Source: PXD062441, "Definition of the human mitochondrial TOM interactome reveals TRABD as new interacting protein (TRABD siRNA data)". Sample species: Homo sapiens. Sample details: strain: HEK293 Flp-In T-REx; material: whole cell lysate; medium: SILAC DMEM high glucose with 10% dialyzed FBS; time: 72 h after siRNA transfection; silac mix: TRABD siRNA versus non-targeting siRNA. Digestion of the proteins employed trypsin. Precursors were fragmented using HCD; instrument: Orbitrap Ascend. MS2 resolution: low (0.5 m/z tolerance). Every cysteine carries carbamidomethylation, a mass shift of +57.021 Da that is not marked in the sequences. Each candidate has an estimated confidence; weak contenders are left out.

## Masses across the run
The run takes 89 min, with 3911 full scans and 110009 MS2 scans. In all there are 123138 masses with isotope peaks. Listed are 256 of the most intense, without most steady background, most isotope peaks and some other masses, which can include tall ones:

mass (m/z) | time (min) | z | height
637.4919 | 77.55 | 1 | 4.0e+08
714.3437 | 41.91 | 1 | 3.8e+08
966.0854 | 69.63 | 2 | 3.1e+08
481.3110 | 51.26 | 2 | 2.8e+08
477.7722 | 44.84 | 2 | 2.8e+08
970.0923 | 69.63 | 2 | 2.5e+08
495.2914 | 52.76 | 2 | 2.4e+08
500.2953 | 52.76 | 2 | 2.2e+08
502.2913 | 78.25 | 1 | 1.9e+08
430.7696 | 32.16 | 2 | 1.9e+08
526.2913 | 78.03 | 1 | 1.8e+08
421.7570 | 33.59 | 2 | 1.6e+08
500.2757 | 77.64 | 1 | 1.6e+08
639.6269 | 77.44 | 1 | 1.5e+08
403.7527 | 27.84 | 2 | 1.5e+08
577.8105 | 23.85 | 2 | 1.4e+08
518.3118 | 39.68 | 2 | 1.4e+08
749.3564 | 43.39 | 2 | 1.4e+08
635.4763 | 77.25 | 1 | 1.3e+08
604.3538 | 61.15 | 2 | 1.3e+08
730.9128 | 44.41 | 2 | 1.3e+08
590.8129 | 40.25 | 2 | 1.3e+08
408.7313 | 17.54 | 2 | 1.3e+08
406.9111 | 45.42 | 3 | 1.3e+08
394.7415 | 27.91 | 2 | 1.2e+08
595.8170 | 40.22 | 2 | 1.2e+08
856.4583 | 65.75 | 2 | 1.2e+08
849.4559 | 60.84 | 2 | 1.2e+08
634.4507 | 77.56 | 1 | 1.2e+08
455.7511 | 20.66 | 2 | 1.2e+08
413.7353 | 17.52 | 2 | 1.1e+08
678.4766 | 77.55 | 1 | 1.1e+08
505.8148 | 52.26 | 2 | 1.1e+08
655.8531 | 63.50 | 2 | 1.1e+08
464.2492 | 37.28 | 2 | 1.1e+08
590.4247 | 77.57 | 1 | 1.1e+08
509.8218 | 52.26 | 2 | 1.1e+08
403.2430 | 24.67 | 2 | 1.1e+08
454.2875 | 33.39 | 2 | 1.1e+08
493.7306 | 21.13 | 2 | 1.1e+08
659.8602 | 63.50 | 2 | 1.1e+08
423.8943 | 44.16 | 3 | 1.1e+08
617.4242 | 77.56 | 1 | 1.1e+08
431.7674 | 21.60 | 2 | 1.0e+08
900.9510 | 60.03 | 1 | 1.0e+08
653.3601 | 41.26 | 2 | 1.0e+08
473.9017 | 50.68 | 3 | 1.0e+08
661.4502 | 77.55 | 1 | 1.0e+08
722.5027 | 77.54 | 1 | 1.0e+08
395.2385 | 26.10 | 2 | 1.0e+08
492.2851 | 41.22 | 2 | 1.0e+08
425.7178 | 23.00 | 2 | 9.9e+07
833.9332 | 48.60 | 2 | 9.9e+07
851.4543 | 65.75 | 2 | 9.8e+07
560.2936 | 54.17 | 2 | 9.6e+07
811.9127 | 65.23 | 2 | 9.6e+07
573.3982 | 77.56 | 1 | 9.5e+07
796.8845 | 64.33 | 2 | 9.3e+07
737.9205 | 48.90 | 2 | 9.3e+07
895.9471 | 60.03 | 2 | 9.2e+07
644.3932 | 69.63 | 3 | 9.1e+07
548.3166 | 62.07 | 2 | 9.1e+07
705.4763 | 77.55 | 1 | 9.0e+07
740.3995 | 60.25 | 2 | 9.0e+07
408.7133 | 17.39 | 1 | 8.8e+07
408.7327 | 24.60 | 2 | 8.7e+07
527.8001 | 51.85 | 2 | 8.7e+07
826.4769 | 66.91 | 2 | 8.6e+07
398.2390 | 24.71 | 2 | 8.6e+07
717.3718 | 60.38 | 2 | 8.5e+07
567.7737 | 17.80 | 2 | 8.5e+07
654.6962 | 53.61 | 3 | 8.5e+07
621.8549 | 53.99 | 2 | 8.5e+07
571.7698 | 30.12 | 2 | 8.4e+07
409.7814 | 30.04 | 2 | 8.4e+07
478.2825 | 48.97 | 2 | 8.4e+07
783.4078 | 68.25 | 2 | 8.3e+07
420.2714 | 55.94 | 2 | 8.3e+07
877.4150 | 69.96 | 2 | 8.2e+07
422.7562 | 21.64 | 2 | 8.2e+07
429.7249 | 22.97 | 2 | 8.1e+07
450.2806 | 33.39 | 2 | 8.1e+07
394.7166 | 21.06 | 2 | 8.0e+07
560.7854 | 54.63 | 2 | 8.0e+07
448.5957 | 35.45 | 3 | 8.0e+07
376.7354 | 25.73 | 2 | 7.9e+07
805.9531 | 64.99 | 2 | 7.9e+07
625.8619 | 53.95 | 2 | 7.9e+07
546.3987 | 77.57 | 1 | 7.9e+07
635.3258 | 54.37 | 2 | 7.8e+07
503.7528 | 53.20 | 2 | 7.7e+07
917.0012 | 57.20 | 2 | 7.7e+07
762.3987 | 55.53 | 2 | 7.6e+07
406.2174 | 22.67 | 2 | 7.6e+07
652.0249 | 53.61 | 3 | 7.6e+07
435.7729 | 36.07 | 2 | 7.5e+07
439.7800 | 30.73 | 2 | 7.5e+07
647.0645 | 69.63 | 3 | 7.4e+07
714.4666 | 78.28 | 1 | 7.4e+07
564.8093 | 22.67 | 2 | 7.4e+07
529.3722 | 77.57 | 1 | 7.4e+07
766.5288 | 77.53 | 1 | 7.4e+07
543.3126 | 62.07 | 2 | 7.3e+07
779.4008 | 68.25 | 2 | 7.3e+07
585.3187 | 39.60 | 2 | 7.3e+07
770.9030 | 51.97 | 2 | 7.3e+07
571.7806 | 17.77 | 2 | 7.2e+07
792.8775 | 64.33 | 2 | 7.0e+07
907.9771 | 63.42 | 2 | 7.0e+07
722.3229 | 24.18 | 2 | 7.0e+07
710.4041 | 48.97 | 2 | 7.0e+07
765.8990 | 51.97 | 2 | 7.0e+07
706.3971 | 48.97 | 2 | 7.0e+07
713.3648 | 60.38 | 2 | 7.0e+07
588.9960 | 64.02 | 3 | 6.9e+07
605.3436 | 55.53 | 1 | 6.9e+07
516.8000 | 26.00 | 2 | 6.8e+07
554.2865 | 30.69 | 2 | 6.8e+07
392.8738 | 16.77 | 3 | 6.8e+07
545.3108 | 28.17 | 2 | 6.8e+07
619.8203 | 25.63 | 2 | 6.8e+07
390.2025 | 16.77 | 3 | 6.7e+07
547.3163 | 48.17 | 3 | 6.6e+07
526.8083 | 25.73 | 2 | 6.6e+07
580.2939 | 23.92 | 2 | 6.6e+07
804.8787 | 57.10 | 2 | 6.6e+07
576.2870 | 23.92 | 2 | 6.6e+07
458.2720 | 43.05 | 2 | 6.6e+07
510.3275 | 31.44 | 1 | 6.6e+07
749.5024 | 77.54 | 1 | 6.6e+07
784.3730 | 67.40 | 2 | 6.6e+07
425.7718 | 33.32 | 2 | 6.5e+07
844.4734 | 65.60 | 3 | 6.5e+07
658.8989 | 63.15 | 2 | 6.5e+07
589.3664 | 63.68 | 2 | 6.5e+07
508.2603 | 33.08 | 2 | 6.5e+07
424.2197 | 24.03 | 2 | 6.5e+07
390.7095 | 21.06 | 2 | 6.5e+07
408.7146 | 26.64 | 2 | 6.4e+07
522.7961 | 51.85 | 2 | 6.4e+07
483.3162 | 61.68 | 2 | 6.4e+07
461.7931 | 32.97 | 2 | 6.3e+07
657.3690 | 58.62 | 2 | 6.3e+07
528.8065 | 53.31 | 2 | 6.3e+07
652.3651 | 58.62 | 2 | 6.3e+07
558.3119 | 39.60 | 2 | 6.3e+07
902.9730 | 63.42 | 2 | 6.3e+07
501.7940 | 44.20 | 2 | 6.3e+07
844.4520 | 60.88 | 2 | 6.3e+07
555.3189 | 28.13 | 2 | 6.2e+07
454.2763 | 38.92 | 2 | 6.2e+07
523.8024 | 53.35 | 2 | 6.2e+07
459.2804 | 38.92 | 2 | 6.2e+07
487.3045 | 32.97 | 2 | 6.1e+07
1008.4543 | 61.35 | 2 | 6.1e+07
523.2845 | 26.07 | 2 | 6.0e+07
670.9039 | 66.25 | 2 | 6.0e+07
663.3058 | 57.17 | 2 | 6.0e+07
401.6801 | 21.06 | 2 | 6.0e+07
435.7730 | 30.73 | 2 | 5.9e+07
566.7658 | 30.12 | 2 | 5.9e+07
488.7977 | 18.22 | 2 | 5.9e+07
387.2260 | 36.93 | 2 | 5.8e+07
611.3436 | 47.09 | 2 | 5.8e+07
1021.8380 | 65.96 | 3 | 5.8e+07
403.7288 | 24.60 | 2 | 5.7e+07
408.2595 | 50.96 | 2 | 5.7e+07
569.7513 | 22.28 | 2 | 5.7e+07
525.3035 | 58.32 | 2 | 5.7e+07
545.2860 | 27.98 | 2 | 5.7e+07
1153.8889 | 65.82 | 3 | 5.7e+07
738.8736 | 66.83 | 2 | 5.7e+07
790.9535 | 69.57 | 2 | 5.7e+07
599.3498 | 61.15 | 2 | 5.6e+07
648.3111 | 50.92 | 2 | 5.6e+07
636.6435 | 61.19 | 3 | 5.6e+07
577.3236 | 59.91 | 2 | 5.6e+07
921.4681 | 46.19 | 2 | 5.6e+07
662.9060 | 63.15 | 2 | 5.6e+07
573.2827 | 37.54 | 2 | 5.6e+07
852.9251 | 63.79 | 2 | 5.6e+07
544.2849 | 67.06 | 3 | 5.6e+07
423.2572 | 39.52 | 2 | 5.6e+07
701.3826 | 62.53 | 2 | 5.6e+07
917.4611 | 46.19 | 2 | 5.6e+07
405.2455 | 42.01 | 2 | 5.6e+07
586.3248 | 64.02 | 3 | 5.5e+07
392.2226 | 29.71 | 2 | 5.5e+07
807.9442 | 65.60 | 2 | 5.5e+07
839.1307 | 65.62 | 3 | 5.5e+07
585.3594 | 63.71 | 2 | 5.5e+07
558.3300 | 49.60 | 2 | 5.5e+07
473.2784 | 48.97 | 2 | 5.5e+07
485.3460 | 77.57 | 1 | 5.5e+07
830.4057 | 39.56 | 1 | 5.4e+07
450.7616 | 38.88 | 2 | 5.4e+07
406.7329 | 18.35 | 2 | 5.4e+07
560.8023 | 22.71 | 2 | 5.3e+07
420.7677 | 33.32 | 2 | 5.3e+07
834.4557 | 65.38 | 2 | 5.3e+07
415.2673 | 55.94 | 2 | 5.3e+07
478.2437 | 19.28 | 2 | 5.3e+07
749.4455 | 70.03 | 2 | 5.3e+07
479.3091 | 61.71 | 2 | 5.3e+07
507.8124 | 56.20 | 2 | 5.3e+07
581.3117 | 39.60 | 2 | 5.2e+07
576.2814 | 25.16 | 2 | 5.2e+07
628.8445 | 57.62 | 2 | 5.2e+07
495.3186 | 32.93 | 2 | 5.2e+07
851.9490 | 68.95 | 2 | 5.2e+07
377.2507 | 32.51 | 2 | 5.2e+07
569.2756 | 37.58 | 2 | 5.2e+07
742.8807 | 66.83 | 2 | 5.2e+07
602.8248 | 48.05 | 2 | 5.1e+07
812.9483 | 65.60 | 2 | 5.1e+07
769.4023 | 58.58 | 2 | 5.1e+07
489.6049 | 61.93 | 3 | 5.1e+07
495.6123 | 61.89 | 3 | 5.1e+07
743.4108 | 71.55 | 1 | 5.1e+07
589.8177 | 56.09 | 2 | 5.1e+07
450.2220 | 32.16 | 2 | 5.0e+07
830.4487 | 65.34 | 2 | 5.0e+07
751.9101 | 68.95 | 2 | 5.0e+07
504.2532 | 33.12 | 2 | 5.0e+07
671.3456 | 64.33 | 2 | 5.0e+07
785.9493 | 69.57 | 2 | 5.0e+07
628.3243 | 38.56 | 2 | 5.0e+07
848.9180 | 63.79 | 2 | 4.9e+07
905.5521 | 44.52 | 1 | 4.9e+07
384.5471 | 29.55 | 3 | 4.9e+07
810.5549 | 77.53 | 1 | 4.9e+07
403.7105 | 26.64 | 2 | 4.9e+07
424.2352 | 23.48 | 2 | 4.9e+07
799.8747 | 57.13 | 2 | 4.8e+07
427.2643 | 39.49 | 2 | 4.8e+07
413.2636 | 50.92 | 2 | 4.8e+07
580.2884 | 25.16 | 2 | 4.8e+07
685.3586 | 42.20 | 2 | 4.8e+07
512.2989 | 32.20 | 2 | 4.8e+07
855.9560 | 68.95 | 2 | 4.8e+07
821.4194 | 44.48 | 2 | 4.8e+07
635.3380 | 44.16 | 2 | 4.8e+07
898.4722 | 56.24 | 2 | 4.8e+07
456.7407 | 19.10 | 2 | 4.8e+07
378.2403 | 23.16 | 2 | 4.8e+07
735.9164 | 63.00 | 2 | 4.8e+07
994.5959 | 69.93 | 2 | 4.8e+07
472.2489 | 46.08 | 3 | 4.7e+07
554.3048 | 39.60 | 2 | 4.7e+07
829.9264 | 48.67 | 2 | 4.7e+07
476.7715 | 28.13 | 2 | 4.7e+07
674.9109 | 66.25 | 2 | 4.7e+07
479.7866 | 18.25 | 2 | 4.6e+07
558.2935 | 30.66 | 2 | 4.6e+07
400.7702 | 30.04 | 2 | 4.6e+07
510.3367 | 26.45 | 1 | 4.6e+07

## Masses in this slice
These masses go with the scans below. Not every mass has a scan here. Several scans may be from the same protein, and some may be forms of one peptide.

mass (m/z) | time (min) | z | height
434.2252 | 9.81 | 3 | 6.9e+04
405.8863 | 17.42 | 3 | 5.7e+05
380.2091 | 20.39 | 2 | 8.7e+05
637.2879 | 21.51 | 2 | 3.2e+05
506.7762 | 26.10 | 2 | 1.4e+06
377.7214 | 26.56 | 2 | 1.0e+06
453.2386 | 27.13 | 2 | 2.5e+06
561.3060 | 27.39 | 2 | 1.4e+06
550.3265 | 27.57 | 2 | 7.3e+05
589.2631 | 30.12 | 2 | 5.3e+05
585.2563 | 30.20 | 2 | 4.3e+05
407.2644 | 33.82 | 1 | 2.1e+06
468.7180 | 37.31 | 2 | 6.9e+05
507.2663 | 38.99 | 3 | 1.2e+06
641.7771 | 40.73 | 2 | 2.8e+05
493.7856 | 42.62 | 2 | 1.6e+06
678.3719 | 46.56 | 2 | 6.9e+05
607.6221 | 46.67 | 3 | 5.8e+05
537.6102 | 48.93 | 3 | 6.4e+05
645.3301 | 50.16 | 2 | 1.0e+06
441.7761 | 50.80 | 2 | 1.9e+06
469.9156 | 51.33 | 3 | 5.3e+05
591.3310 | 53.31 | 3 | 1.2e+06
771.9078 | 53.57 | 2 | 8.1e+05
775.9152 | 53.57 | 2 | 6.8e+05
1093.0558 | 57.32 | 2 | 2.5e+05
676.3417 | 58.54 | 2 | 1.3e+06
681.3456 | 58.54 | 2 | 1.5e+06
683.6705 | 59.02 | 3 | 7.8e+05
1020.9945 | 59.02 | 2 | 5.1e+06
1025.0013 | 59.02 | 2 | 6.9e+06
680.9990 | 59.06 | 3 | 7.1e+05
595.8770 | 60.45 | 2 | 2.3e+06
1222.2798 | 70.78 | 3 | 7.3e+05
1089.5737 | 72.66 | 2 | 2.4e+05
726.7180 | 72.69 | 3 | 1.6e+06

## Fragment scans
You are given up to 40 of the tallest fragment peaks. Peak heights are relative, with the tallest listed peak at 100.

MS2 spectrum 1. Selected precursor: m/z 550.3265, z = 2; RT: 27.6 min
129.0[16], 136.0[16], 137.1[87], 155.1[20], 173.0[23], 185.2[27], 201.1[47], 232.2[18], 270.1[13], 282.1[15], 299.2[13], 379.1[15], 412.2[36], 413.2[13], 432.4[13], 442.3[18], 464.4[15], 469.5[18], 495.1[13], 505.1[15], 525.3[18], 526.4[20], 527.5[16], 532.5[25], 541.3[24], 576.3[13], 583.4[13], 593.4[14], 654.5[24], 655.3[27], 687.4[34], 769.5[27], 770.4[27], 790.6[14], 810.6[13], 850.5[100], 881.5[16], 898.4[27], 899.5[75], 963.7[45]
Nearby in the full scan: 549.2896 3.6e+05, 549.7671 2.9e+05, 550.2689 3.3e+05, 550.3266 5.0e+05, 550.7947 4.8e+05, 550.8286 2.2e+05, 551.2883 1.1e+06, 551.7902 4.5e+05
Proposed peptide: K(+8.01)LYYQQLK(+8.01) (99%)
Protein: Ubiquitin carboxyl-terminal hydrolase 7 (USP7, Q93009)
Fragment assignments: Imm-Y at 136.0; y1-H2O at 137.1; y1 at 155.1; b2-H2O at 232.2; parent-H2O(2+) at 541.3; b4 at 576.3; y5 at 687.4; y6 at 850.5; y7 at 963.7

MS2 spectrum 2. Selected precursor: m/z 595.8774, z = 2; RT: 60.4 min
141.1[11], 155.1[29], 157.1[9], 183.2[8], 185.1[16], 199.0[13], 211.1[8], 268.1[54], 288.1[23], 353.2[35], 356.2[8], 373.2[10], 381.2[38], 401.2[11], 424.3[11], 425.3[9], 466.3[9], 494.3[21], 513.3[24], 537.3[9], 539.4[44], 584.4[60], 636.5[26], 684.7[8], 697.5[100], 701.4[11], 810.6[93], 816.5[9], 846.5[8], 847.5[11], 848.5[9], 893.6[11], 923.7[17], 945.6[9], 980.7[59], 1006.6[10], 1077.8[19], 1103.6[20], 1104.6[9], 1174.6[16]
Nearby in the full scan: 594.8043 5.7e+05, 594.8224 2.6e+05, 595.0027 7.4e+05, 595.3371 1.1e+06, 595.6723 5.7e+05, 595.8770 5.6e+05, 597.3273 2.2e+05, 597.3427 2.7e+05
Proposed peptide: IPGIIIAASAVR(+10.01) (99%)
Protein: DNA replication licensing factor MCM5 (MCM5, P33992)
Fragment assignments: a2 at 183.2; y1 at 185.1; b2 at 211.1; b3 at 268.1; a4 at 353.2; b4 at 381.2; y4-H2O at 424.3; a5 at 466.3; b5 at 494.3; y5 at 513.3; y11(2+) at 539.4; y6 at 584.4; y7 at 697.5; y8 at 810.6; y9 at 923.7; y10 at 980.7; b11 at 1006.6; y11 at 1077.8

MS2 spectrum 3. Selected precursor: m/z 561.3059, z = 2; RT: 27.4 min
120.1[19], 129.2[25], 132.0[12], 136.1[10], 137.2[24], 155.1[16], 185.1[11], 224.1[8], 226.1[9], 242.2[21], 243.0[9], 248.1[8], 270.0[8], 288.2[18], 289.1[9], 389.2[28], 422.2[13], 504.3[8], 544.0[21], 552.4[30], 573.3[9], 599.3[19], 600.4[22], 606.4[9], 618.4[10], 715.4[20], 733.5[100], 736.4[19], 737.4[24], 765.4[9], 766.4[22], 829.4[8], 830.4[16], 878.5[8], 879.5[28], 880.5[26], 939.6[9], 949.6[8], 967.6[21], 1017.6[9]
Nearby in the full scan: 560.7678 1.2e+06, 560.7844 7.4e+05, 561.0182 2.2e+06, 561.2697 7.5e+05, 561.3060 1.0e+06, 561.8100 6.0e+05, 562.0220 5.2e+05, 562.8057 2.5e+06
Proposed peptide: R(+10.01)PSAPVDFSK(+8.01) (99%)
Protein: LRP chaperone MESD (MESD, Q14696)
Fragment assignments: Imm-F at 120.1; y1-H2O at 137.2; y1 at 155.1; y2-H2O at 224.1; y2 at 242.2; y3 at 389.2; b4 at 422.2; y4 at 504.3; parent-H2O(2+) at 552.4; b6-H2O at 600.4; b6 at 618.4; b7-H2O at 715.4; b7 at 733.5; b9-H2O at 949.6; b9 at 967.6

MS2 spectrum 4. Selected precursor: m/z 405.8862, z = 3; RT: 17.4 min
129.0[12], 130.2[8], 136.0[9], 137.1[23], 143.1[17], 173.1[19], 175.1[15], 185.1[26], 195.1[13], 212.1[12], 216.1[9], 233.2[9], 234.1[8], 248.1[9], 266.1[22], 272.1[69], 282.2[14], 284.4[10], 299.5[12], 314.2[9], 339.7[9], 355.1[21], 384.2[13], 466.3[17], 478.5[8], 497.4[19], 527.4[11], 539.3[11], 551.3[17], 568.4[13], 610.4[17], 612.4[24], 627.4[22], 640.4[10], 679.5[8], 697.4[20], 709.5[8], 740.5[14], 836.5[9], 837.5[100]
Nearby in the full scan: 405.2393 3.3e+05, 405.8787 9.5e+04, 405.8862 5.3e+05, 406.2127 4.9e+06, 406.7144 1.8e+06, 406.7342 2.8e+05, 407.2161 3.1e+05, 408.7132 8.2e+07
Proposed peptide: IAGHPLAQNER(+10.01) (99%)
Protein: Sorting nexin-12 (SNX12, Q9UMY4)
Fragment assignments: y1 or b2 at 185.1; y2 or y5(2+) at 314.2; y4-NH3 at 539.3; y5 at 627.4; y6 at 740.5; y7 at 837.5

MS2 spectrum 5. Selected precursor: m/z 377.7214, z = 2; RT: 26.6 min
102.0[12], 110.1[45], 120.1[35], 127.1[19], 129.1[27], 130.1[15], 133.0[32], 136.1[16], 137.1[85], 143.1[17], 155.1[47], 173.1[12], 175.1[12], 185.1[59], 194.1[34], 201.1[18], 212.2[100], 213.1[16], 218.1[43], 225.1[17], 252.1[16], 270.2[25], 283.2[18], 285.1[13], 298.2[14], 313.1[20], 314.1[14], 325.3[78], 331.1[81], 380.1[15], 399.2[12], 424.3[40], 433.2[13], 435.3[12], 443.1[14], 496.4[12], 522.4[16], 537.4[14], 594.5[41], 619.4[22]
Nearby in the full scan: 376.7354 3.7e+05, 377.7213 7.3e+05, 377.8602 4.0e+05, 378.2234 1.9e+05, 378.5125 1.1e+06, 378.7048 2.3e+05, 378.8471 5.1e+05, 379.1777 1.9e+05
Proposed peptide: CGLVIGK(+8.01) (99%)
Protein: Far upstream element-binding protein 3 (FUBP3, Q96I24)
Fragment assignments: a1 at 133.0; y1-H2O at 137.1; y1 at 155.1; y2-H2O at 194.1; y2 at 212.2; b2 at 218.1; b3-H2O at 313.1; y3 at 325.3; b3 at 331.1; y4 at 424.3; y5 at 537.4; y6 at 594.5

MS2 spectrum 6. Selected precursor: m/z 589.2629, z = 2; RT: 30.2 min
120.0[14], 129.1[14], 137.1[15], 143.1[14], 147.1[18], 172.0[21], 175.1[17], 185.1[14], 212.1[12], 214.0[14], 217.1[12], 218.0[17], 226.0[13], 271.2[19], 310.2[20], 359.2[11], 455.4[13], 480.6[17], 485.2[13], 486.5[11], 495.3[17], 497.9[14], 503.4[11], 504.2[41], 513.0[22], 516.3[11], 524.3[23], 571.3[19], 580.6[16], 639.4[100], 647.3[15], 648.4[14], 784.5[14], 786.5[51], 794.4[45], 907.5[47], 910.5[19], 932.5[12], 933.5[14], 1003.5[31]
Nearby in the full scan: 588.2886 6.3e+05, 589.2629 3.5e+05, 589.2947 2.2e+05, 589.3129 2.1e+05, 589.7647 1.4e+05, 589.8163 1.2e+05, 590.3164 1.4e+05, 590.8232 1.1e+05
Proposed peptide: SSGCFPNMAAK(+8.01) (99%)
Protein: Far upstream element-binding protein 3 (FUBP3, Q96I24)
Fragment assignments: Imm-F at 120.0; y1-H2O at 137.1; a2 at 147.1; b2 at 175.1; b3-H2O at 214.0; y2 at 226.0; parent-H2O(2+) at 580.6; y6 at 639.4; y7 at 786.5; y9 at 1003.5

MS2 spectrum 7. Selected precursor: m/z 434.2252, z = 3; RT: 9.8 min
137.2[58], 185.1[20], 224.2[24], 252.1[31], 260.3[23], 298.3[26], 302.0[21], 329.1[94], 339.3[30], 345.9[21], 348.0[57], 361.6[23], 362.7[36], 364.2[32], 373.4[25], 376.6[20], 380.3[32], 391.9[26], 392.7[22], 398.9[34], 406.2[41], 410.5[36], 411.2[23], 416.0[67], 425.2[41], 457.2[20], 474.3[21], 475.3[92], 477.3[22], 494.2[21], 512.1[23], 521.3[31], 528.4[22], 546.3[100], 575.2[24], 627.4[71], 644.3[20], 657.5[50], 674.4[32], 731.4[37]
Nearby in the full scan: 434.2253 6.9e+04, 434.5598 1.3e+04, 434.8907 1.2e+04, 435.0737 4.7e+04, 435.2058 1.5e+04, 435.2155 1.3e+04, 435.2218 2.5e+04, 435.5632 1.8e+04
Proposed peptide: K(+8.01)CNTDQAGR(+10.01)PK(+8.01) (99%)
Protein: DNA replication licensing factor MCM5 (MCM5, P33992)
Fragment assignments: y1-H2O at 137.2; y2 at 252.1; b3 at 411.2; y4-H2O at 457.2; y4 at 475.3; y5 at 546.3; b5 at 627.4; y6 at 674.4

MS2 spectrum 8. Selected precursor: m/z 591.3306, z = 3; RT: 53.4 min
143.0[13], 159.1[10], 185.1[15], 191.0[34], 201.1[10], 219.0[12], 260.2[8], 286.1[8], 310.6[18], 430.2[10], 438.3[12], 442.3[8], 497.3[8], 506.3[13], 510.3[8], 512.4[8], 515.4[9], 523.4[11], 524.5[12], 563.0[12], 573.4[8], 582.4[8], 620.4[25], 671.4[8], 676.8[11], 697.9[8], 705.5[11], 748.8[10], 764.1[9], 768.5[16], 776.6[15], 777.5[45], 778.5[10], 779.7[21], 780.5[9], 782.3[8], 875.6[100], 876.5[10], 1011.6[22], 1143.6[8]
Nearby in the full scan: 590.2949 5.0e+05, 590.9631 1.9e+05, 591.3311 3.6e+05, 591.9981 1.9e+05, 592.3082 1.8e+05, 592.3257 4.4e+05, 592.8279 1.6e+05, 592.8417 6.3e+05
Proposed peptide: AFGSGIDIK(+8.01)PGTPPIAGR(+10.01) (99%)
Protein: Protein PRRC2C (PRRC2C, Q9Y520)
Fragment assignments: y1 at 185.1; a2 at 191.0; b2-H2O at 201.1; b2 at 219.0; y9(2+) at 438.3; y10(2+) or y5-NH3 at 506.3; y5 at 523.4; y11(2+) at 563.0; y6 at 620.4; y13(2+) at 676.8; y14(2+) at 705.5; y15(2+) at 748.8; y16-H2O(2+) at 768.5; y16(2+) at 777.5; y8 at 778.5; y9 at 875.6; y9 M+1 at 876.5; y10 at 1011.6

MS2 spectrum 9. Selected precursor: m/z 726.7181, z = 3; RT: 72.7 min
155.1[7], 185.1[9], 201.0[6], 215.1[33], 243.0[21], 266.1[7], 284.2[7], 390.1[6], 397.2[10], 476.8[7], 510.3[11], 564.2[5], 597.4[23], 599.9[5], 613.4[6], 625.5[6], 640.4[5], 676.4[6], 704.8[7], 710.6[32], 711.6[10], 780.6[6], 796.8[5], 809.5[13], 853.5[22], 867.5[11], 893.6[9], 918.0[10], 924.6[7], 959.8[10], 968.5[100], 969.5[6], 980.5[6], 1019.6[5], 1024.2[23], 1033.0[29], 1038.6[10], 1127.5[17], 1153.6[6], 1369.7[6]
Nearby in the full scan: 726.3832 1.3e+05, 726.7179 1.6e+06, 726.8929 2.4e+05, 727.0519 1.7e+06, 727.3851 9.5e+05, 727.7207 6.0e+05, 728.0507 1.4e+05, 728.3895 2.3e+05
Proposed peptide: IETELR(+10.01)DICNDVLSLLEK(+8.01) (99%)
Protein: 14-3-3 protein zeta/delta (YWHAZ, P63104)
Fragment assignments: y1 at 155.1; a2 at 215.1; b2 at 243.0; y2-H2O at 266.1; y2 at 284.2; y3 at 397.2; y4 at 510.3; y5 at 597.4; y10(2+) at 599.9; b11-H2O(2+) at 676.4; y12-H2O(2+) at 704.8; y6 at 710.6; y6 M+1 at 711.6; y13(2+) at 796.8; y7 at 809.5; y14(2+) at 853.5; b7 at 867.5; y15(2+) at 918.0; y8 at 924.6; y16-H2O(2+) or y16-NH3(2+) at 959.8; y16(2+) at 968.5; b8 at 980.5; y17-H2O(2+) at 1024.2; y17(2+) at 1033.0; y9 at 1038.6; b11 at 1369.7

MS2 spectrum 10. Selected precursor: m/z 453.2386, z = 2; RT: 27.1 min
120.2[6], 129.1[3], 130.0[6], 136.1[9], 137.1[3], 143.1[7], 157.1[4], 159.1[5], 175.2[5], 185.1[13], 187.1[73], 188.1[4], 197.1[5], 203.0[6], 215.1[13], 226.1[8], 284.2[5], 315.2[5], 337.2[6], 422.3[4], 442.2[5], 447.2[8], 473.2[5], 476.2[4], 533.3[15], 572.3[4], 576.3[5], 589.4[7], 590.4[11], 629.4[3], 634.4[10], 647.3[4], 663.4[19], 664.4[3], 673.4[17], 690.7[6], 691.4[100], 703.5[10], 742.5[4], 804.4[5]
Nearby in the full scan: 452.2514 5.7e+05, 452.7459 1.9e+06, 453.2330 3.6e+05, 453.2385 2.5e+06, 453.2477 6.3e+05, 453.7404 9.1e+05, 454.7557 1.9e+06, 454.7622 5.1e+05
Proposed peptide: TLGTGSFGR(+10.01) (99%)
Protein: cAMP-dependent protein kinase catalytic subunit alpha (PRKACA, P17612) (or a close relative)
Fragment assignments: Imm-F at 120.2; y1 at 185.1; a2 at 187.1; b2-H2O at 197.1; b2 at 215.1; y4 at 476.2; y5 at 533.3; y6 at 634.4; b7 at 664.4; y7-H2O at 673.4; y7 at 691.4; b8-H2O at 703.5; y8 at 804.4

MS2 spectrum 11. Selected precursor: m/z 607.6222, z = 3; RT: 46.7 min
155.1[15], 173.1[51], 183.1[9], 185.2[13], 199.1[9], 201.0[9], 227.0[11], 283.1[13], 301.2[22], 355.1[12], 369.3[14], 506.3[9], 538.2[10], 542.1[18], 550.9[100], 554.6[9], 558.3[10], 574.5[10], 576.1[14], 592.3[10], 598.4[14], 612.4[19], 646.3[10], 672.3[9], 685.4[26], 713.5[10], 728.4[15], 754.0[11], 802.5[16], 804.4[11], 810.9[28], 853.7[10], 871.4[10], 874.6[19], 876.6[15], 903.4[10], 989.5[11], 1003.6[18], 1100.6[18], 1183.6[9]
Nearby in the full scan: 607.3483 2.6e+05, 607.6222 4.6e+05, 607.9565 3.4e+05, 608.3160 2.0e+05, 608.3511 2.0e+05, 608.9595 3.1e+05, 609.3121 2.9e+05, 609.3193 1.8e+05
Proposed peptide: SLNYCGHIYTPISCK(+8.01) (99%)
Protein: Ubiquitin carboxyl-terminal hydrolase 7 (USP7, Q93009)
Fragment assignments: y1 at 155.1; a2 at 173.1; b2-H2O at 183.1; b2 at 201.0; y10(2+) at 592.3; y5 at 612.4; y11(2+) at 672.3; y6 at 713.5; y12(2+) or b13(2+) at 754.0; y13(2+) at 810.9; y7 at 876.6; y8 at 989.5; y10 at 1183.6

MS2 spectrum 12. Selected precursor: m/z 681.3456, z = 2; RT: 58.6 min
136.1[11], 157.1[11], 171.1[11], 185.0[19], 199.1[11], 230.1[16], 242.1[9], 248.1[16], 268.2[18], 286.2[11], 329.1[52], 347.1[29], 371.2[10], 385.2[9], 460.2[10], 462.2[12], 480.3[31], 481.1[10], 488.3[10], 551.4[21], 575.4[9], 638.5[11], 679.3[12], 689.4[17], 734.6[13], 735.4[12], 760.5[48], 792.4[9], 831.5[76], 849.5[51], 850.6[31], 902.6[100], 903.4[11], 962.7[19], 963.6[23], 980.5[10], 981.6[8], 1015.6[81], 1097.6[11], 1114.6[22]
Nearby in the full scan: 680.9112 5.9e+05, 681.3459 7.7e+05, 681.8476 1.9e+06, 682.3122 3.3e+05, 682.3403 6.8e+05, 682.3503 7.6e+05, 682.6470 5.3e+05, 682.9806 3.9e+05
Proposed peptide: CSVLAAANSVFGR(+10.01) (99%)
Protein: DNA replication licensing factor MCM5 (MCM5, P33992)
Fragment assignments: y1 at 185.0; b2-H2O at 230.1; y2 at 242.1; b2 at 248.1; b3-H2O at 329.1; b3 at 347.1; y3-H2O at 371.2; b4 at 460.2; y4 at 488.3; y5 at 575.4; y6 at 689.4; y7 at 760.5; y8 at 831.5; y9 at 902.6; y9 M+1 at 903.4; y10 at 1015.6; y11 at 1114.6

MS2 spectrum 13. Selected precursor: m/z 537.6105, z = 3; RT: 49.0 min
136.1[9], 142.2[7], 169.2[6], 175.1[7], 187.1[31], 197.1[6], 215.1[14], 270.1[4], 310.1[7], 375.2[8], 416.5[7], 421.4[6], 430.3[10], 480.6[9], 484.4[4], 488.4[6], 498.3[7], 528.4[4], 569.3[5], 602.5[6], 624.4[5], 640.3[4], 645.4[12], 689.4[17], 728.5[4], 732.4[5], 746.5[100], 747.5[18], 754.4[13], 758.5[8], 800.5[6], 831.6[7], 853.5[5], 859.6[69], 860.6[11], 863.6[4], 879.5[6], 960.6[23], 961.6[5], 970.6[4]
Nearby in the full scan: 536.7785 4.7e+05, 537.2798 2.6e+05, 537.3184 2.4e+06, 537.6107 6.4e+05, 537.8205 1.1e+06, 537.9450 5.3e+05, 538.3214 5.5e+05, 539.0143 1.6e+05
Proposed peptide: HCLSAANVIFGQTGK(+8.01) (75%)
Protein: KIF-binding protein (KIFBP, Q96EK5), if the peptide is right
Fragment assignments: a2 at 270.1; b5 at 569.3; b6 at 640.3; y6 at 645.4; b7 at 754.4; y7 at 758.5; b8 at 853.5

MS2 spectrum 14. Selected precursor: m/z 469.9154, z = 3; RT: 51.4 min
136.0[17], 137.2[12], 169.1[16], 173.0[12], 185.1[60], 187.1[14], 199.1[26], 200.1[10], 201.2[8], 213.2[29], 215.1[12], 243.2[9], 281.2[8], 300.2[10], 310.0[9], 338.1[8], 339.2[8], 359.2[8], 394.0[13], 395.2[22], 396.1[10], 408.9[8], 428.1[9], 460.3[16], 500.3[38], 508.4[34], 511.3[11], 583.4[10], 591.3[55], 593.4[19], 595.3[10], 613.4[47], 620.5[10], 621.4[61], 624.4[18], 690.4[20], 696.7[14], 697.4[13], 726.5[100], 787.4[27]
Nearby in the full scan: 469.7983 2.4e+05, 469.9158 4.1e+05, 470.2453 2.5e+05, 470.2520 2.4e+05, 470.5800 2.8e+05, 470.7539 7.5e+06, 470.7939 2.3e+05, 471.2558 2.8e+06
Proposed peptide: IR(+10.01)DLLPVMCDR(+10.01) (99%)
Protein: Ubiquitin carboxyl-terminal hydrolase 7 (USP7, Q93009)
Fragment assignments: y1 at 185.1; y2 at 300.2; b3 at 395.2; y3 at 460.3; b4 at 508.4; y4 at 591.3; b5 at 621.4; y5 at 690.4; y6 at 787.4

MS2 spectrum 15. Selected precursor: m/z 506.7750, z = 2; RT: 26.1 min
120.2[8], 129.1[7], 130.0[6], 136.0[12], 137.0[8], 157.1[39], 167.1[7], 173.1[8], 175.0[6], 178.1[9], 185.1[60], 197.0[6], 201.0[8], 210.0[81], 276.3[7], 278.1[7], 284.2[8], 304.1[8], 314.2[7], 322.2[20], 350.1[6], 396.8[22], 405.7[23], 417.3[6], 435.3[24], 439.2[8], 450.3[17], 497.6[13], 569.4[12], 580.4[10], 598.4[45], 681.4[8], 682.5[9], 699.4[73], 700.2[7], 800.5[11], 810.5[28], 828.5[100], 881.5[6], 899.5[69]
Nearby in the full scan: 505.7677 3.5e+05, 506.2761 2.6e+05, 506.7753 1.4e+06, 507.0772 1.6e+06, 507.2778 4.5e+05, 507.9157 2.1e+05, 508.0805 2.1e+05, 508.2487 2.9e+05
Proposed peptide: LAETYLHR(+10.01) (99%)
Protein: Probable ATP-dependent RNA helicase DDX6 (DDX6, P26196)
Fragment assignments: Imm-Y at 136.0; a2 at 157.1; y1 or b2 at 185.1; y2-H2O at 304.1; b3 at 314.2; y2 at 322.2; y5(2+) at 350.1; y6-H2O(2+) or b7-H2O(2+) at 405.7; y3-H2O at 417.3; y3 at 435.3; y7(2+) at 450.3; parent-H2O(2+) at 497.6; y4-H2O at 580.4; y4 at 598.4; y5-H2O at 681.4; y5-NH3 at 682.5; y5 at 699.4; a7 at 800.5; b7-H2O or y6-H2O at 810.5; y6 at 828.5; y7-H2O at 881.5; y7 at 899.5

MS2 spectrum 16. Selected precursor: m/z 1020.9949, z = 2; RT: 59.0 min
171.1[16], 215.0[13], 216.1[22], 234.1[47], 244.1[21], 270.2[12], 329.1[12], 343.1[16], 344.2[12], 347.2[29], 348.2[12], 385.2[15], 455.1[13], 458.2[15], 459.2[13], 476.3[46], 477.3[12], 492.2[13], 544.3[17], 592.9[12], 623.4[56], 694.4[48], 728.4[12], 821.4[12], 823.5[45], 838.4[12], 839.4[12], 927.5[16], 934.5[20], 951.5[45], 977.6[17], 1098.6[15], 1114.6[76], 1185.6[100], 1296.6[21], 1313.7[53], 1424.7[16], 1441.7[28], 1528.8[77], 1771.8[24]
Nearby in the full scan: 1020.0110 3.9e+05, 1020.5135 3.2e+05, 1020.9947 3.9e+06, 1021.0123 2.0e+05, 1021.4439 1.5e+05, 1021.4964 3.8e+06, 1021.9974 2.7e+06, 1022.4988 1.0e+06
Proposed peptide: GIVDQSQQAYQEAFEISK (99%)
Protein: 14-3-3 protein zeta/delta (YWHAZ, P63104)
Fragment assignments: b2 at 171.1; y2-H2O at 216.1; y2 at 234.1; b3 at 270.2; y3 at 347.2; b4 at 385.2; y4-H2O at 458.2; y4 at 476.3; y4 M+1 at 477.3; y5 at 623.4; y6 at 694.4; b7 at 728.4; y7 at 823.5; b8-H2O at 838.4; b9 at 927.5; y8-NH3 at 934.5; y8 at 951.5; y9 at 1114.6; y10 at 1185.6; y11-NH3 at 1296.6; y11 at 1313.7; y12-NH3 at 1424.7; y12 at 1441.7; y13 at 1528.8; y15 at 1771.8

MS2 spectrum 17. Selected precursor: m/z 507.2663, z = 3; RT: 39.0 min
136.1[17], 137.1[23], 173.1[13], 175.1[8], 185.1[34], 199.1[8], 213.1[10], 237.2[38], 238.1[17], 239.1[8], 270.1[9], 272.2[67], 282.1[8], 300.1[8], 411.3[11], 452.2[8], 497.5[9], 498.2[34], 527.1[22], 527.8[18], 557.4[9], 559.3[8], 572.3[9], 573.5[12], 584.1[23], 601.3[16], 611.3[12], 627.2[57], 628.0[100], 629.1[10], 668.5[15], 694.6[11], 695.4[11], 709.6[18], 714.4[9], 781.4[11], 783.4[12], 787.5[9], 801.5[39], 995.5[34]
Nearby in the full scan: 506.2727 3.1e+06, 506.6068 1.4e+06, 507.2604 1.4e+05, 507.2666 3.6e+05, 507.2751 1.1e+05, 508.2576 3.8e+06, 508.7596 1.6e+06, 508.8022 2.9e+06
Proposed peptide: IQFK(+8.01)PDDGISPER(+10.01) (99%)
Protein: Far upstream element-binding protein 3 (FUBP3, Q96I24)
Fragment assignments: y1 at 185.1; y3 at 411.3; y4 at 498.2; y10-H2O(2+) at 557.4; y5 at 611.3; y6 or b12(2+) at 668.5; y7 at 783.4; y9 at 995.5

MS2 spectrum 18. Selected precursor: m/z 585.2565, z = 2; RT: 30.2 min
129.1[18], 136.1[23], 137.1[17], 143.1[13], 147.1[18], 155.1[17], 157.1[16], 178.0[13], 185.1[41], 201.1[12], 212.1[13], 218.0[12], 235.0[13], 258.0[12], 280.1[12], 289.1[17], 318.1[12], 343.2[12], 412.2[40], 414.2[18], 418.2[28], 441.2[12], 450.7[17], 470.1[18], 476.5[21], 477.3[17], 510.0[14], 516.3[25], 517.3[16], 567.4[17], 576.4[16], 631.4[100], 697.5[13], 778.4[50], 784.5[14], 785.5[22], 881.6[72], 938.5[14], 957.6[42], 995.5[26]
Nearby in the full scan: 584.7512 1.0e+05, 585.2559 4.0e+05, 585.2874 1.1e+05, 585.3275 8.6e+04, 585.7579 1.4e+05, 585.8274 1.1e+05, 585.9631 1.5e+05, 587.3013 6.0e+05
Relative to scan 6, this peptide measures about 8.01 Da lighter. Shifted by that mass: that scan's y2 to 218.0, y6 to 631.4, y7 to 778.4, y9 to 995.5.
Proposed peptide: SSGCFPNMAAK (99%)
Protein: Far upstream element-binding protein 3 (FUBP3, Q96I24)
Fragment assignments: y1-H2O at 129.1; a2 or y1 at 147.1; b2-H2O at 157.1; y2-NH3 at 201.1; y2 at 218.0; y3 at 289.1; y5-H2O at 516.3; parent-H2O(2+) at 576.4; y6 at 631.4; y7 at 778.4; y8 at 938.5; y9 at 995.5

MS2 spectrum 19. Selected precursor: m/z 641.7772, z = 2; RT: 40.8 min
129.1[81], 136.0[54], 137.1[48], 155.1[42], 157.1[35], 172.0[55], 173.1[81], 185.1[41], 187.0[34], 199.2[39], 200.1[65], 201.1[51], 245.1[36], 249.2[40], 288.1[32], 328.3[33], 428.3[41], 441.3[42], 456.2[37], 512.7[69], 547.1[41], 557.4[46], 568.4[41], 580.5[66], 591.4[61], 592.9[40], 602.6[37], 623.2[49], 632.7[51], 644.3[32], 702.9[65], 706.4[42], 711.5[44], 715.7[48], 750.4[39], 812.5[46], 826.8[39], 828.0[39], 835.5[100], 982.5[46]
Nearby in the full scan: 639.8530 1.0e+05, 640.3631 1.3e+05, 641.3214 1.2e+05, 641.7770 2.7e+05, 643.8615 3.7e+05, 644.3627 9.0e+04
Proposed peptide: GNEFEDYCLK(+8.01) (99%)
Protein: Probable ATP-dependent RNA helicase DDX6 (DDX6, P26196)
Fragment assignments: Imm-Y at 136.0; b2-NH3 or y1 at 155.1; b2 at 172.0; y3 at 428.3; y4 at 591.4; parent-H2O(2+) at 632.7; y5 at 706.4; y6 at 835.5; y7 at 982.5

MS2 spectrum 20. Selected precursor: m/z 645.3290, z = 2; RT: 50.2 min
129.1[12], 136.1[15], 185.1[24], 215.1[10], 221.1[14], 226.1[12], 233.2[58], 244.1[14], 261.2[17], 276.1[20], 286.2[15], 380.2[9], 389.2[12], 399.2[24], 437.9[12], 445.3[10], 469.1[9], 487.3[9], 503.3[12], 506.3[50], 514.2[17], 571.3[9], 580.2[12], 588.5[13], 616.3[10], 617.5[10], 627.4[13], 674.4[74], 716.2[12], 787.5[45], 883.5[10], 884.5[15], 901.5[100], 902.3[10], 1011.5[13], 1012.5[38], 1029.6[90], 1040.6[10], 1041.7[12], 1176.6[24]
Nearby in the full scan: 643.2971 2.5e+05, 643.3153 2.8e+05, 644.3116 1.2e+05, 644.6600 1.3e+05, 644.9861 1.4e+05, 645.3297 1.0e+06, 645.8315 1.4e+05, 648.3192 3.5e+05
Proposed peptide: IFQNLCDITR(+10.01) (99%)
Protein: Fanconi anemia group I protein (FANCI, Q9NVI1)
Fragment assignments: y1 at 185.1; a2 at 233.2; b2 at 261.2; y2 at 286.2; b3 at 389.2; y3 at 399.2; b4 at 503.3; y8-H2O(2+) at 506.3; y4 at 514.2; b5 at 616.3; y5 at 674.4; y6 at 787.5; y7-H2O at 883.5; y7-NH3 at 884.5; y7 at 901.5; y7 M+1 at 902.3; y8-H2O at 1011.5; y8-NH3 at 1012.5; y8 at 1029.6; y9 at 1176.6

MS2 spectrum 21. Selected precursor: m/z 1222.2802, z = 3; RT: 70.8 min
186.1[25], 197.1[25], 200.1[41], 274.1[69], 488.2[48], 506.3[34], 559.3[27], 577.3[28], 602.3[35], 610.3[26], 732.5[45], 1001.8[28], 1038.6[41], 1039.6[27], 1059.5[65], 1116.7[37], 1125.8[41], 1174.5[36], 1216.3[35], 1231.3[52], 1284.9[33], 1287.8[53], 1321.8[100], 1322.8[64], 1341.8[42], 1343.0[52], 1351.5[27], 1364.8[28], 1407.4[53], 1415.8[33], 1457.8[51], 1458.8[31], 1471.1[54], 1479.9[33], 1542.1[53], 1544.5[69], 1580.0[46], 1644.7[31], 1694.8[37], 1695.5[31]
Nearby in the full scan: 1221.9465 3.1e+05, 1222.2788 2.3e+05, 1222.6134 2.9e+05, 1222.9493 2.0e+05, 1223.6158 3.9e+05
Proposed peptide: none found

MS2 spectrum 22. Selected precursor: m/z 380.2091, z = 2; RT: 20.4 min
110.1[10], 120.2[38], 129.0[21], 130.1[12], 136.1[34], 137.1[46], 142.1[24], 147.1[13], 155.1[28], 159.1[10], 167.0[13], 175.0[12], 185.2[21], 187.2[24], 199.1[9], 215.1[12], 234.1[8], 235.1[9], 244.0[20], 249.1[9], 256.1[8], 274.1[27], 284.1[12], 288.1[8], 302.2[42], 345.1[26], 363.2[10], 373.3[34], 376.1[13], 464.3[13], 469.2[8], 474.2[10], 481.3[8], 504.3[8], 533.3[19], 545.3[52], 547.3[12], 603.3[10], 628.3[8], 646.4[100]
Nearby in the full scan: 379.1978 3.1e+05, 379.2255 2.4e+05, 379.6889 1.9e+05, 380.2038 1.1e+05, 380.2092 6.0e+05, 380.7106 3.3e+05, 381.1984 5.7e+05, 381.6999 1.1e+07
Proposed peptide: ITGDAFK(+8.01) (99%)
Protein: Far upstream element-binding protein 3 (FUBP3, Q96I24)
Fragment assignments: Imm-F at 120.2; y1-H2O at 137.1; y1 at 155.1; a2 at 187.2; b2 at 215.1; y2 at 302.2; y3 at 373.3; y5 at 545.3; y6-H2O at 628.3; y6 at 646.4

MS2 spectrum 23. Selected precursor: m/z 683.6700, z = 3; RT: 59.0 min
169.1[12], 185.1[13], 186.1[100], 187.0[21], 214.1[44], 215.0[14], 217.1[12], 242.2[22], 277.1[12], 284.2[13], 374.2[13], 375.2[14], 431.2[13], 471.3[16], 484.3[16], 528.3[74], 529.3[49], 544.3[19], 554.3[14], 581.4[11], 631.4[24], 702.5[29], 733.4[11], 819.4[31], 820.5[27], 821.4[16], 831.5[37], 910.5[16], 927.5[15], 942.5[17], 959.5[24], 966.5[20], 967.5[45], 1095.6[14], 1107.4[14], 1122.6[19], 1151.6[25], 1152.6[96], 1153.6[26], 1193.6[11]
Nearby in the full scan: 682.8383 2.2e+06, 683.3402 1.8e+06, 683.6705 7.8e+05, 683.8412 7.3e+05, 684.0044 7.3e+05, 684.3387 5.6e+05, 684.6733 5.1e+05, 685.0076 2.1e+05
Against scan 16, the neutral mass is about 8.01 Da heavier. Recurring here: scan 16's b9. Shifted by that mass: that scan's y2 to 242.2, y4 to 484.3, y5 to 631.4, y6 to 702.5, y7 to 831.5.
Proposed peptide: GIVDQSQQAYQEAFEISK(+8.01) (90%)
Protein: 14-3-3 protein zeta/delta (YWHAZ, P63104)
Fragment assignments: y2 at 242.2; y4 at 484.3; y5 at 631.4; y6 at 702.5; y7 at 831.5; b9-NH3 at 910.5; b9 at 927.5; y8-NH3 at 942.5; y8 at 959.5; y9 at 1122.6; y10 at 1193.6

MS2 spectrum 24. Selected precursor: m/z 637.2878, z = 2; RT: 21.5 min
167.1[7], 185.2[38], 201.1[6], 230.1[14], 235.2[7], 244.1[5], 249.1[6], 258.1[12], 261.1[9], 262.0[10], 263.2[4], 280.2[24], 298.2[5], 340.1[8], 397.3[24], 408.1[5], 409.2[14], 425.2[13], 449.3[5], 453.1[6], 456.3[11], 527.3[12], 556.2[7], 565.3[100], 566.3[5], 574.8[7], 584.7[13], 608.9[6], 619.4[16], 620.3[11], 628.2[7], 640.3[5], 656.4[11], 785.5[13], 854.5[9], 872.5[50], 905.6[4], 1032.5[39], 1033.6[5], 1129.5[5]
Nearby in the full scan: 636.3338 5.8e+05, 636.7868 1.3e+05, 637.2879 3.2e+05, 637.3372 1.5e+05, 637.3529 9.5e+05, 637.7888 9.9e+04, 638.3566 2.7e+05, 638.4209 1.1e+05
Proposed peptide: GSPCSEEAGTLR(+10.01) (99%)
Protein: Fanconi anemia group I protein (FANCI, Q9NVI1)
Fragment assignments: y1-H2O at 167.1; y1 at 185.2; y2-H2O at 280.2; y2 at 298.2; y4 at 456.3; y5 at 527.3; y10(2+) at 565.3; y11(2+) at 608.9; y6 at 656.4; y7 at 785.5; y8-H2O at 854.5; y8 at 872.5; y9 at 1032.5; y9 M+1 at 1033.6; y10 at 1129.5

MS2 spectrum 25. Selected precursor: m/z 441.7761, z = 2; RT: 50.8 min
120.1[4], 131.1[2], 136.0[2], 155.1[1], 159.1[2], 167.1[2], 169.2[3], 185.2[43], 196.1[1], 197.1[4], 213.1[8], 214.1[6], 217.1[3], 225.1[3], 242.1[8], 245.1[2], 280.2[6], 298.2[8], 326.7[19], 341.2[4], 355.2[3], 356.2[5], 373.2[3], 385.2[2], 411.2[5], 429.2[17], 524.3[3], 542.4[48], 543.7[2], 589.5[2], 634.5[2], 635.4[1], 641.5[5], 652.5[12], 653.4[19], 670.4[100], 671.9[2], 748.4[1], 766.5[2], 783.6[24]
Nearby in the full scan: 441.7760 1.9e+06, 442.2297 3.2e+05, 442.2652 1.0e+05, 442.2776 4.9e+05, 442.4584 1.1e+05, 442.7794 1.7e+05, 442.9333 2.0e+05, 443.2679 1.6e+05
Proposed peptide: VLQLMLR(+10.01) (99%)
Protein: DNA replication licensing factor MCM5 (MCM5, P33992)
Fragment assignments: y1-H2O at 167.1; y1 or a2 at 185.2; b2 at 213.1; y2-H2O at 280.2; y2 at 298.2; b3 at 341.2; y3-H2O at 411.2; y3 at 429.2; y4 at 542.4; y5-H2O at 652.5; y5-NH3 at 653.4; y5 at 670.4; y6 at 783.6

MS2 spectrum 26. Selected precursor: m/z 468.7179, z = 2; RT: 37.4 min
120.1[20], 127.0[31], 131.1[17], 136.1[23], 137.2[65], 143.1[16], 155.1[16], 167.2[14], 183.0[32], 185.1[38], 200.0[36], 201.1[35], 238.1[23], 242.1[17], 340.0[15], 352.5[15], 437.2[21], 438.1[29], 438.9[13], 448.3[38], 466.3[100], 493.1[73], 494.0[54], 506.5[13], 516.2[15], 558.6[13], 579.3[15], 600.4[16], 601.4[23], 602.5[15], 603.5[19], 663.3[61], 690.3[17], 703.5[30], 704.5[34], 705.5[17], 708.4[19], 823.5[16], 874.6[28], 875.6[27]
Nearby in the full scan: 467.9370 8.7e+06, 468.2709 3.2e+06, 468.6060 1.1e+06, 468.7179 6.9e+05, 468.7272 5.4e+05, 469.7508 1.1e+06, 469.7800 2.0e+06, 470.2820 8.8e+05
Proposed peptide: LCFMEAR(+10.01) (75%)
Protein: KIF-binding protein (KIFBP, Q96EK5), if the peptide is right
Fragment assignments: Imm-F at 120.1; y1-H2O at 167.2; y1 at 185.1; y2-H2O at 238.1; y4 at 516.2; y5 at 663.3; y6 at 823.5

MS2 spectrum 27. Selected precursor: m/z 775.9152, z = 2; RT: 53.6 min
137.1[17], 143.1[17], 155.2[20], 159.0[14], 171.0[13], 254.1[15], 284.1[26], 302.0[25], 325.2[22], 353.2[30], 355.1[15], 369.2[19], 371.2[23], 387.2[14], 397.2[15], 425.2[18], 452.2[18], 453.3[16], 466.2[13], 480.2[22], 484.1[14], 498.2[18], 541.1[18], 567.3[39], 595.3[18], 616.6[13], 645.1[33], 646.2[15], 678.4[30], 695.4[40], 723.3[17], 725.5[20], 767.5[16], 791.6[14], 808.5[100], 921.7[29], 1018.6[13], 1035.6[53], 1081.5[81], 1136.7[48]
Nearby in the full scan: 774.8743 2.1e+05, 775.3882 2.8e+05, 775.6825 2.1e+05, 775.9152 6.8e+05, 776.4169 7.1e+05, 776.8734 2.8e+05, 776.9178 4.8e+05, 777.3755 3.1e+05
Proposed peptide: EGDLTNLLQNQAVK(+8.01) (99%)
Protein: Fanconi anemia group I protein (FANCI, Q9NVI1)
Fragment assignments: y1-H2O at 137.1; y1 at 155.2; a2 at 159.0; y2 at 254.1; b3-H2O at 284.1; b3 at 302.0; y3 at 325.2; a4 at 387.2; b4-H2O at 397.2; y4 at 453.3; b5-H2O at 498.2; y5 at 567.3; y11-H2O(2+) at 616.6; y6-NH3 at 678.4; y6 at 695.4; y7 at 808.5; y8 at 921.7; y9-NH3 at 1018.6; y9 at 1035.6; b10-NH3 at 1081.5; y10 at 1136.7

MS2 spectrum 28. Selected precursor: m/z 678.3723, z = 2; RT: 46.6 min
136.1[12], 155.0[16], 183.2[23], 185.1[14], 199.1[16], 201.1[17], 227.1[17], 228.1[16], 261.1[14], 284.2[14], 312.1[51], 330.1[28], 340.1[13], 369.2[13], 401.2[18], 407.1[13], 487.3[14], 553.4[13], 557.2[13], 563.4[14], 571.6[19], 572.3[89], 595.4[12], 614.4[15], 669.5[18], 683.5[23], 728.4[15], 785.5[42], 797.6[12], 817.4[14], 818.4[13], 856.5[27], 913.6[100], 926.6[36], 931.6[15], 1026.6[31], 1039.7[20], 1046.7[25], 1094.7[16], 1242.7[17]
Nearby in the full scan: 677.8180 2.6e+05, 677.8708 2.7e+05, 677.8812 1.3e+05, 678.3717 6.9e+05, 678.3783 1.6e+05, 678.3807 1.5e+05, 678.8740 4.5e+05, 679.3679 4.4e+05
Proposed peptide: ISELGAGNGGVVFK(+8.01) (99%)
Protein: Dual specificity mitogen-activated protein kinase kinase 1 (MAP2K1, Q02750)
Fragment assignments: y1 at 155.0; b2-H2O at 183.2; b2 at 201.1; y2-H2O at 284.2; b3-H2O at 312.1; b3 at 330.1; y3 at 401.2; b6-H2O at 553.4; y5 at 557.2; y6 at 614.4; parent-H2O(2+) at 669.5; y7 at 728.4; y8 at 785.5; y9 at 856.5; y10 at 913.6; y11 at 1026.6; y13 at 1242.7

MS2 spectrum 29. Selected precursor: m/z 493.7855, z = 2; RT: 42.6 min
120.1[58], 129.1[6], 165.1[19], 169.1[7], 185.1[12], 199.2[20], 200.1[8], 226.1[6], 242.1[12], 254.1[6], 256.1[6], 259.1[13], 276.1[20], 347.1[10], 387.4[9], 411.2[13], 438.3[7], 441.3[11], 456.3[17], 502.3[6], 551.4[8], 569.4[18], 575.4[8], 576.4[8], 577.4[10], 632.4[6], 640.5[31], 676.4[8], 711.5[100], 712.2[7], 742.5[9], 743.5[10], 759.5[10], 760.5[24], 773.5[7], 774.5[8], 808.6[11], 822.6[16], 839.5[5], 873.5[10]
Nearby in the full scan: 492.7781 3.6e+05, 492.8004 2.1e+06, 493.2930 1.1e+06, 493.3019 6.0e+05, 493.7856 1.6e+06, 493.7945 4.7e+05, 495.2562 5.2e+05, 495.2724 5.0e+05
Proposed peptide: FQAALALSR(+10.01) (99%)
Protein: KIF-binding protein (KIFBP, Q96EK5)
Fragment assignments: y1 at 185.1; y2-H2O at 254.1; b2-NH3 at 259.1; b2 at 276.1; b3 at 347.1; y4-H2O at 438.3; y4 at 456.3; y5-H2O at 551.4; y5 at 569.4; y6 at 640.5; y7 at 711.5; y8-NH3 at 822.6; y8 at 839.5

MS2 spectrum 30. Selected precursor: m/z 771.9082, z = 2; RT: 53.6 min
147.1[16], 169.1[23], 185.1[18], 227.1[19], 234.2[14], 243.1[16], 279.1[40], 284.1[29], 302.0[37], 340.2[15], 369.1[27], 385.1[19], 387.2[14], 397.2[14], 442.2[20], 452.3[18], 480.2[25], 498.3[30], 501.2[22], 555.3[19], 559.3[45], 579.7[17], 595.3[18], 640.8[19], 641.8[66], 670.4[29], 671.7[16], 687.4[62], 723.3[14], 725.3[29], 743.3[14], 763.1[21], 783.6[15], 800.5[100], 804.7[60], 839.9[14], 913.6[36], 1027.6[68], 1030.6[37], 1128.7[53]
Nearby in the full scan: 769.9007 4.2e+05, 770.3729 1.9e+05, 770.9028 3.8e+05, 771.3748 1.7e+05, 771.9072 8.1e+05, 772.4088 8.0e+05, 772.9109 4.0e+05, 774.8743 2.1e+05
Relative to scan 27, the neutral mass is about 8.01 Da lighter. Shared peaks include that scan's b3. Shifted by that mass: scan 27's y1 to 147.1, y5 to 559.3, y6 to 687.4, y7 to 800.5, y8 to 913.6.
Proposed peptide: EGDLTNLLQNQAVK (99%)
Protein: Fanconi anemia group I protein (FANCI, Q9NVI1)
Fragment assignments: y1 at 147.1; b2-H2O at 169.1; b3-H2O at 284.1; b3 at 302.0; a4 at 387.2; b4-H2O at 397.2; b5-H2O at 498.3; y5 at 559.3; y6-NH3 at 670.4; y6 at 687.4; b7-H2O at 725.3; b7 at 743.3; parent-H2O(2+) at 763.1; y7 at 800.5; y8 at 913.6; y9 at 1027.6; y10 at 1128.7

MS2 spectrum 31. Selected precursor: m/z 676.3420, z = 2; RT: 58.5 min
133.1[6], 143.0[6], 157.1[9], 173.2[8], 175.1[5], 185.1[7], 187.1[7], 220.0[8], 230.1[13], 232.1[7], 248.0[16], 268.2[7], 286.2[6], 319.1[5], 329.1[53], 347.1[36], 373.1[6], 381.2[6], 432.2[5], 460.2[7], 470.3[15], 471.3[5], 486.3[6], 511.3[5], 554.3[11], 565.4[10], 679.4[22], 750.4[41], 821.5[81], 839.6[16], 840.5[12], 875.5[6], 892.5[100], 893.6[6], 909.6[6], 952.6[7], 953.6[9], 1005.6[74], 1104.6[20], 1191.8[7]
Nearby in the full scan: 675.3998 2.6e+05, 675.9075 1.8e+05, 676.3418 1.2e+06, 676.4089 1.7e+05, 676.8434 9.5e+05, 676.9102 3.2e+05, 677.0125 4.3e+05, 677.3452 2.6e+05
Against scan 12, the neutral mass is about 10.01 Da lighter. Shared peaks include that scan's b2, b3 and b4. Moved by the same mass: that scan's y1 to 175.1, y2 to 232.1, y5 to 565.4, y6 to 679.4, y7 to 750.4.
Proposed peptide: CSVLAAANSVFGR (99%)
Protein: DNA replication licensing factor MCM5 (MCM5, P33992)
Fragment assignments: a1 at 133.1; y1-H2O at 157.1; y1 at 175.1; a2 at 220.0; b2-H2O at 230.1; y2 at 232.1; b2 at 248.0; a3 at 319.1; b3-H2O at 329.1; b3 at 347.1; a4 at 432.2; b4 at 460.2; y5 at 565.4; y6 at 679.4; y7 at 750.4; y8 at 821.5; y9-NH3 at 875.5; y9 at 892.5; y9 M+1 at 893.6; y10 at 1005.6; y11 at 1104.6; y12 at 1191.8

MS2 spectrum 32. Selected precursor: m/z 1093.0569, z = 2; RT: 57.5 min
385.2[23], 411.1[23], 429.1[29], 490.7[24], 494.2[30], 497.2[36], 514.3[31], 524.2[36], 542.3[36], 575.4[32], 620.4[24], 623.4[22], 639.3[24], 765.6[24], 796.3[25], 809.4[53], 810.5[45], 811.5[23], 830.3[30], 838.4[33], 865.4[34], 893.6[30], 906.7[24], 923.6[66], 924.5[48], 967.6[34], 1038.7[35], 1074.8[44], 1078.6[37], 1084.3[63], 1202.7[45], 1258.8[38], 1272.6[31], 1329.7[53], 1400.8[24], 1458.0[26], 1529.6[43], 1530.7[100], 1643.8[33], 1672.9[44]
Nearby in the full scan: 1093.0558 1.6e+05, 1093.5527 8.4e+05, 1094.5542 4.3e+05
Against scan 23, this peptide measures about 136.11 Da heavier. Moved by the same mass: scan 23's y4 to 620.4 (y5 here), y7 to 967.6 (y8 here), y9 to 1258.8 (y10 here), y10 to 1329.7 (y11 here).
Proposed peptide: GIVDQSQQAYQEAFEISK(+8.01)K(+8.01) (90%)
Protein: 14-3-3 protein zeta/delta (YWHAZ, P63104)
Fragment assignments: b4 at 385.2; y5 at 620.4; b8-H2O or y7 at 838.4; y8 at 967.6; parent-H2O(2+) at 1084.3; y10 at 1258.8; y11 at 1329.7; b13-H2O at 1400.8; y12 at 1458.0; y14 at 1672.9

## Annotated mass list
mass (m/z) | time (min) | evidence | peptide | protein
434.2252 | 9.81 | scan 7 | K(+8.01)CNTDQAGR(+10.01)PK(+8.01) | MCM5
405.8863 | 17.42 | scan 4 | IAGHPLAQNER(+10.01) | SNX12
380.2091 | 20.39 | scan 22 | ITGDAFK(+8.01) | FUBP3
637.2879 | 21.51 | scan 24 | GSPCSEEAGTLR(+10.01) | FANCI
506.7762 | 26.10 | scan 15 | LAETYLHR(+10.01) | DDX6
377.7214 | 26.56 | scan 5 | CGLVIGK(+8.01) | FUBP3
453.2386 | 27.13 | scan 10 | TLGTGSFGR(+10.01) | PRKACA (or a close relative)
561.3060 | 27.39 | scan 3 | R(+10.01)PSAPVDFSK(+8.01) | MESD
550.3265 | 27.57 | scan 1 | K(+8.01)LYYQQLK(+8.01) | USP7
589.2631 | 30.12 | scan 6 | SSGCFPNMAAK(+8.01) | FUBP3
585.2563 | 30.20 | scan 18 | SSGCFPNMAAK | FUBP3
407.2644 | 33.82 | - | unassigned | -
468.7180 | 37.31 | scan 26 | LCFMEAR(+10.01) (uncertain) | KIFBP, if the peptide is right
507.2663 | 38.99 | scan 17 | IQFK(+8.01)PDDGISPER(+10.01) | FUBP3
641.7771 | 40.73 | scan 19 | GNEFEDYCLK(+8.01) | DDX6
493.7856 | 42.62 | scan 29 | FQAALALSR(+10.01) | KIFBP
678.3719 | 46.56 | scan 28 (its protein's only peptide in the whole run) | ISELGAGNGGVVFK(+8.01) | MAP2K1 (rests on one peptide)
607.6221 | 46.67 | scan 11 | SLNYCGHIYTPISCK(+8.01) | USP7
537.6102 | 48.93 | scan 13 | HCLSAANVIFGQTGK(+8.01) (uncertain) | KIFBP, if the peptide is right
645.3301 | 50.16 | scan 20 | IFQNLCDITR(+10.01) | FANCI
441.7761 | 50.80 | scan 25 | VLQLMLR(+10.01) | MCM5
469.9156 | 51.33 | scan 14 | IR(+10.01)DLLPVMCDR(+10.01) | USP7
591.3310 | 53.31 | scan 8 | AFGSGIDIK(+8.01)PGTPPIAGR(+10.01) | PRRC2C
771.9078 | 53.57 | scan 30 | EGDLTNLLQNQAVK | FANCI
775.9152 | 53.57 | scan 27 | EGDLTNLLQNQAVK(+8.01) | FANCI
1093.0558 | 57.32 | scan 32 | GIVDQSQQAYQEAFEISK(+8.01)K(+8.01) | YWHAZ
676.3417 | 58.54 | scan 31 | CSVLAAANSVFGR | MCM5
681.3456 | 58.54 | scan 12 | CSVLAAANSVFGR(+10.01) | MCM5
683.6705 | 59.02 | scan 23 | GIVDQSQQAYQEAFEISK(+8.01) | YWHAZ
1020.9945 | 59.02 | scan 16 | GIVDQSQQAYQEAFEISK | YWHAZ
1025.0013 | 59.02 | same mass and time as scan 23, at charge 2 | GIVDQSQQAYQEAFEISK(+8.01) | YWHAZ
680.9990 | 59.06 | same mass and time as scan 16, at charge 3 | GIVDQSQQAYQEAFEISK | YWHAZ
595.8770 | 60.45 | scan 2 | IPGIIIAASAVR(+10.01) | MCM5
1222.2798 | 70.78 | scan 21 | unassigned | -
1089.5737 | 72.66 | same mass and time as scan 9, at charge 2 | IETELR(+10.01)DICNDVLSLLEK(+8.01) | YWHAZ
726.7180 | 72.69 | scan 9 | IETELR(+10.01)DICNDVLSLLEK(+8.01) | YWHAZ

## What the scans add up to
- Scans 1, 11 and 14: 3 peptides of Ubiquitin carboxyl-terminal hydrolase 7 (USP7, Q93009). These scans cover residues 698-723 and 875-882 of its 1102 residues.
- Scans 2, 7, 12, 25 and 31: 4 peptides of DNA replication licensing factor MCM5 (MCM5, P33992). These scans cover residues 151-162, 196-206, 482-494 and 711-717 of its 734 residues.
- Scans 5, 6, 17, 18 and 22: 4 peptides of Far upstream element-binding protein 3 (FUBP3, Q96I24). These scans cover residues 214-220, 287-299, 366-372 and 457-467 of its 572 residues.
- Scans 9, 16, 23 and 32: 3 peptides of 14-3-3 protein zeta/delta (YWHAZ, P63104). These scans cover residues 86-103 and 140-158 of its 245 residues.
- Scans 15 and 19: 2 peptides of Probable ATP-dependent RNA helicase DDX6 (DDX6, P26196). These scans cover residues 95-104 and 414-421 of its 483 residues.
- Scans 20, 24, 27 and 30: 3 peptides of Fanconi anemia group I protein (FANCI, Q9NVI1). These scans cover residues 26-39, 53-64 and 870-879 of its 1328 residues.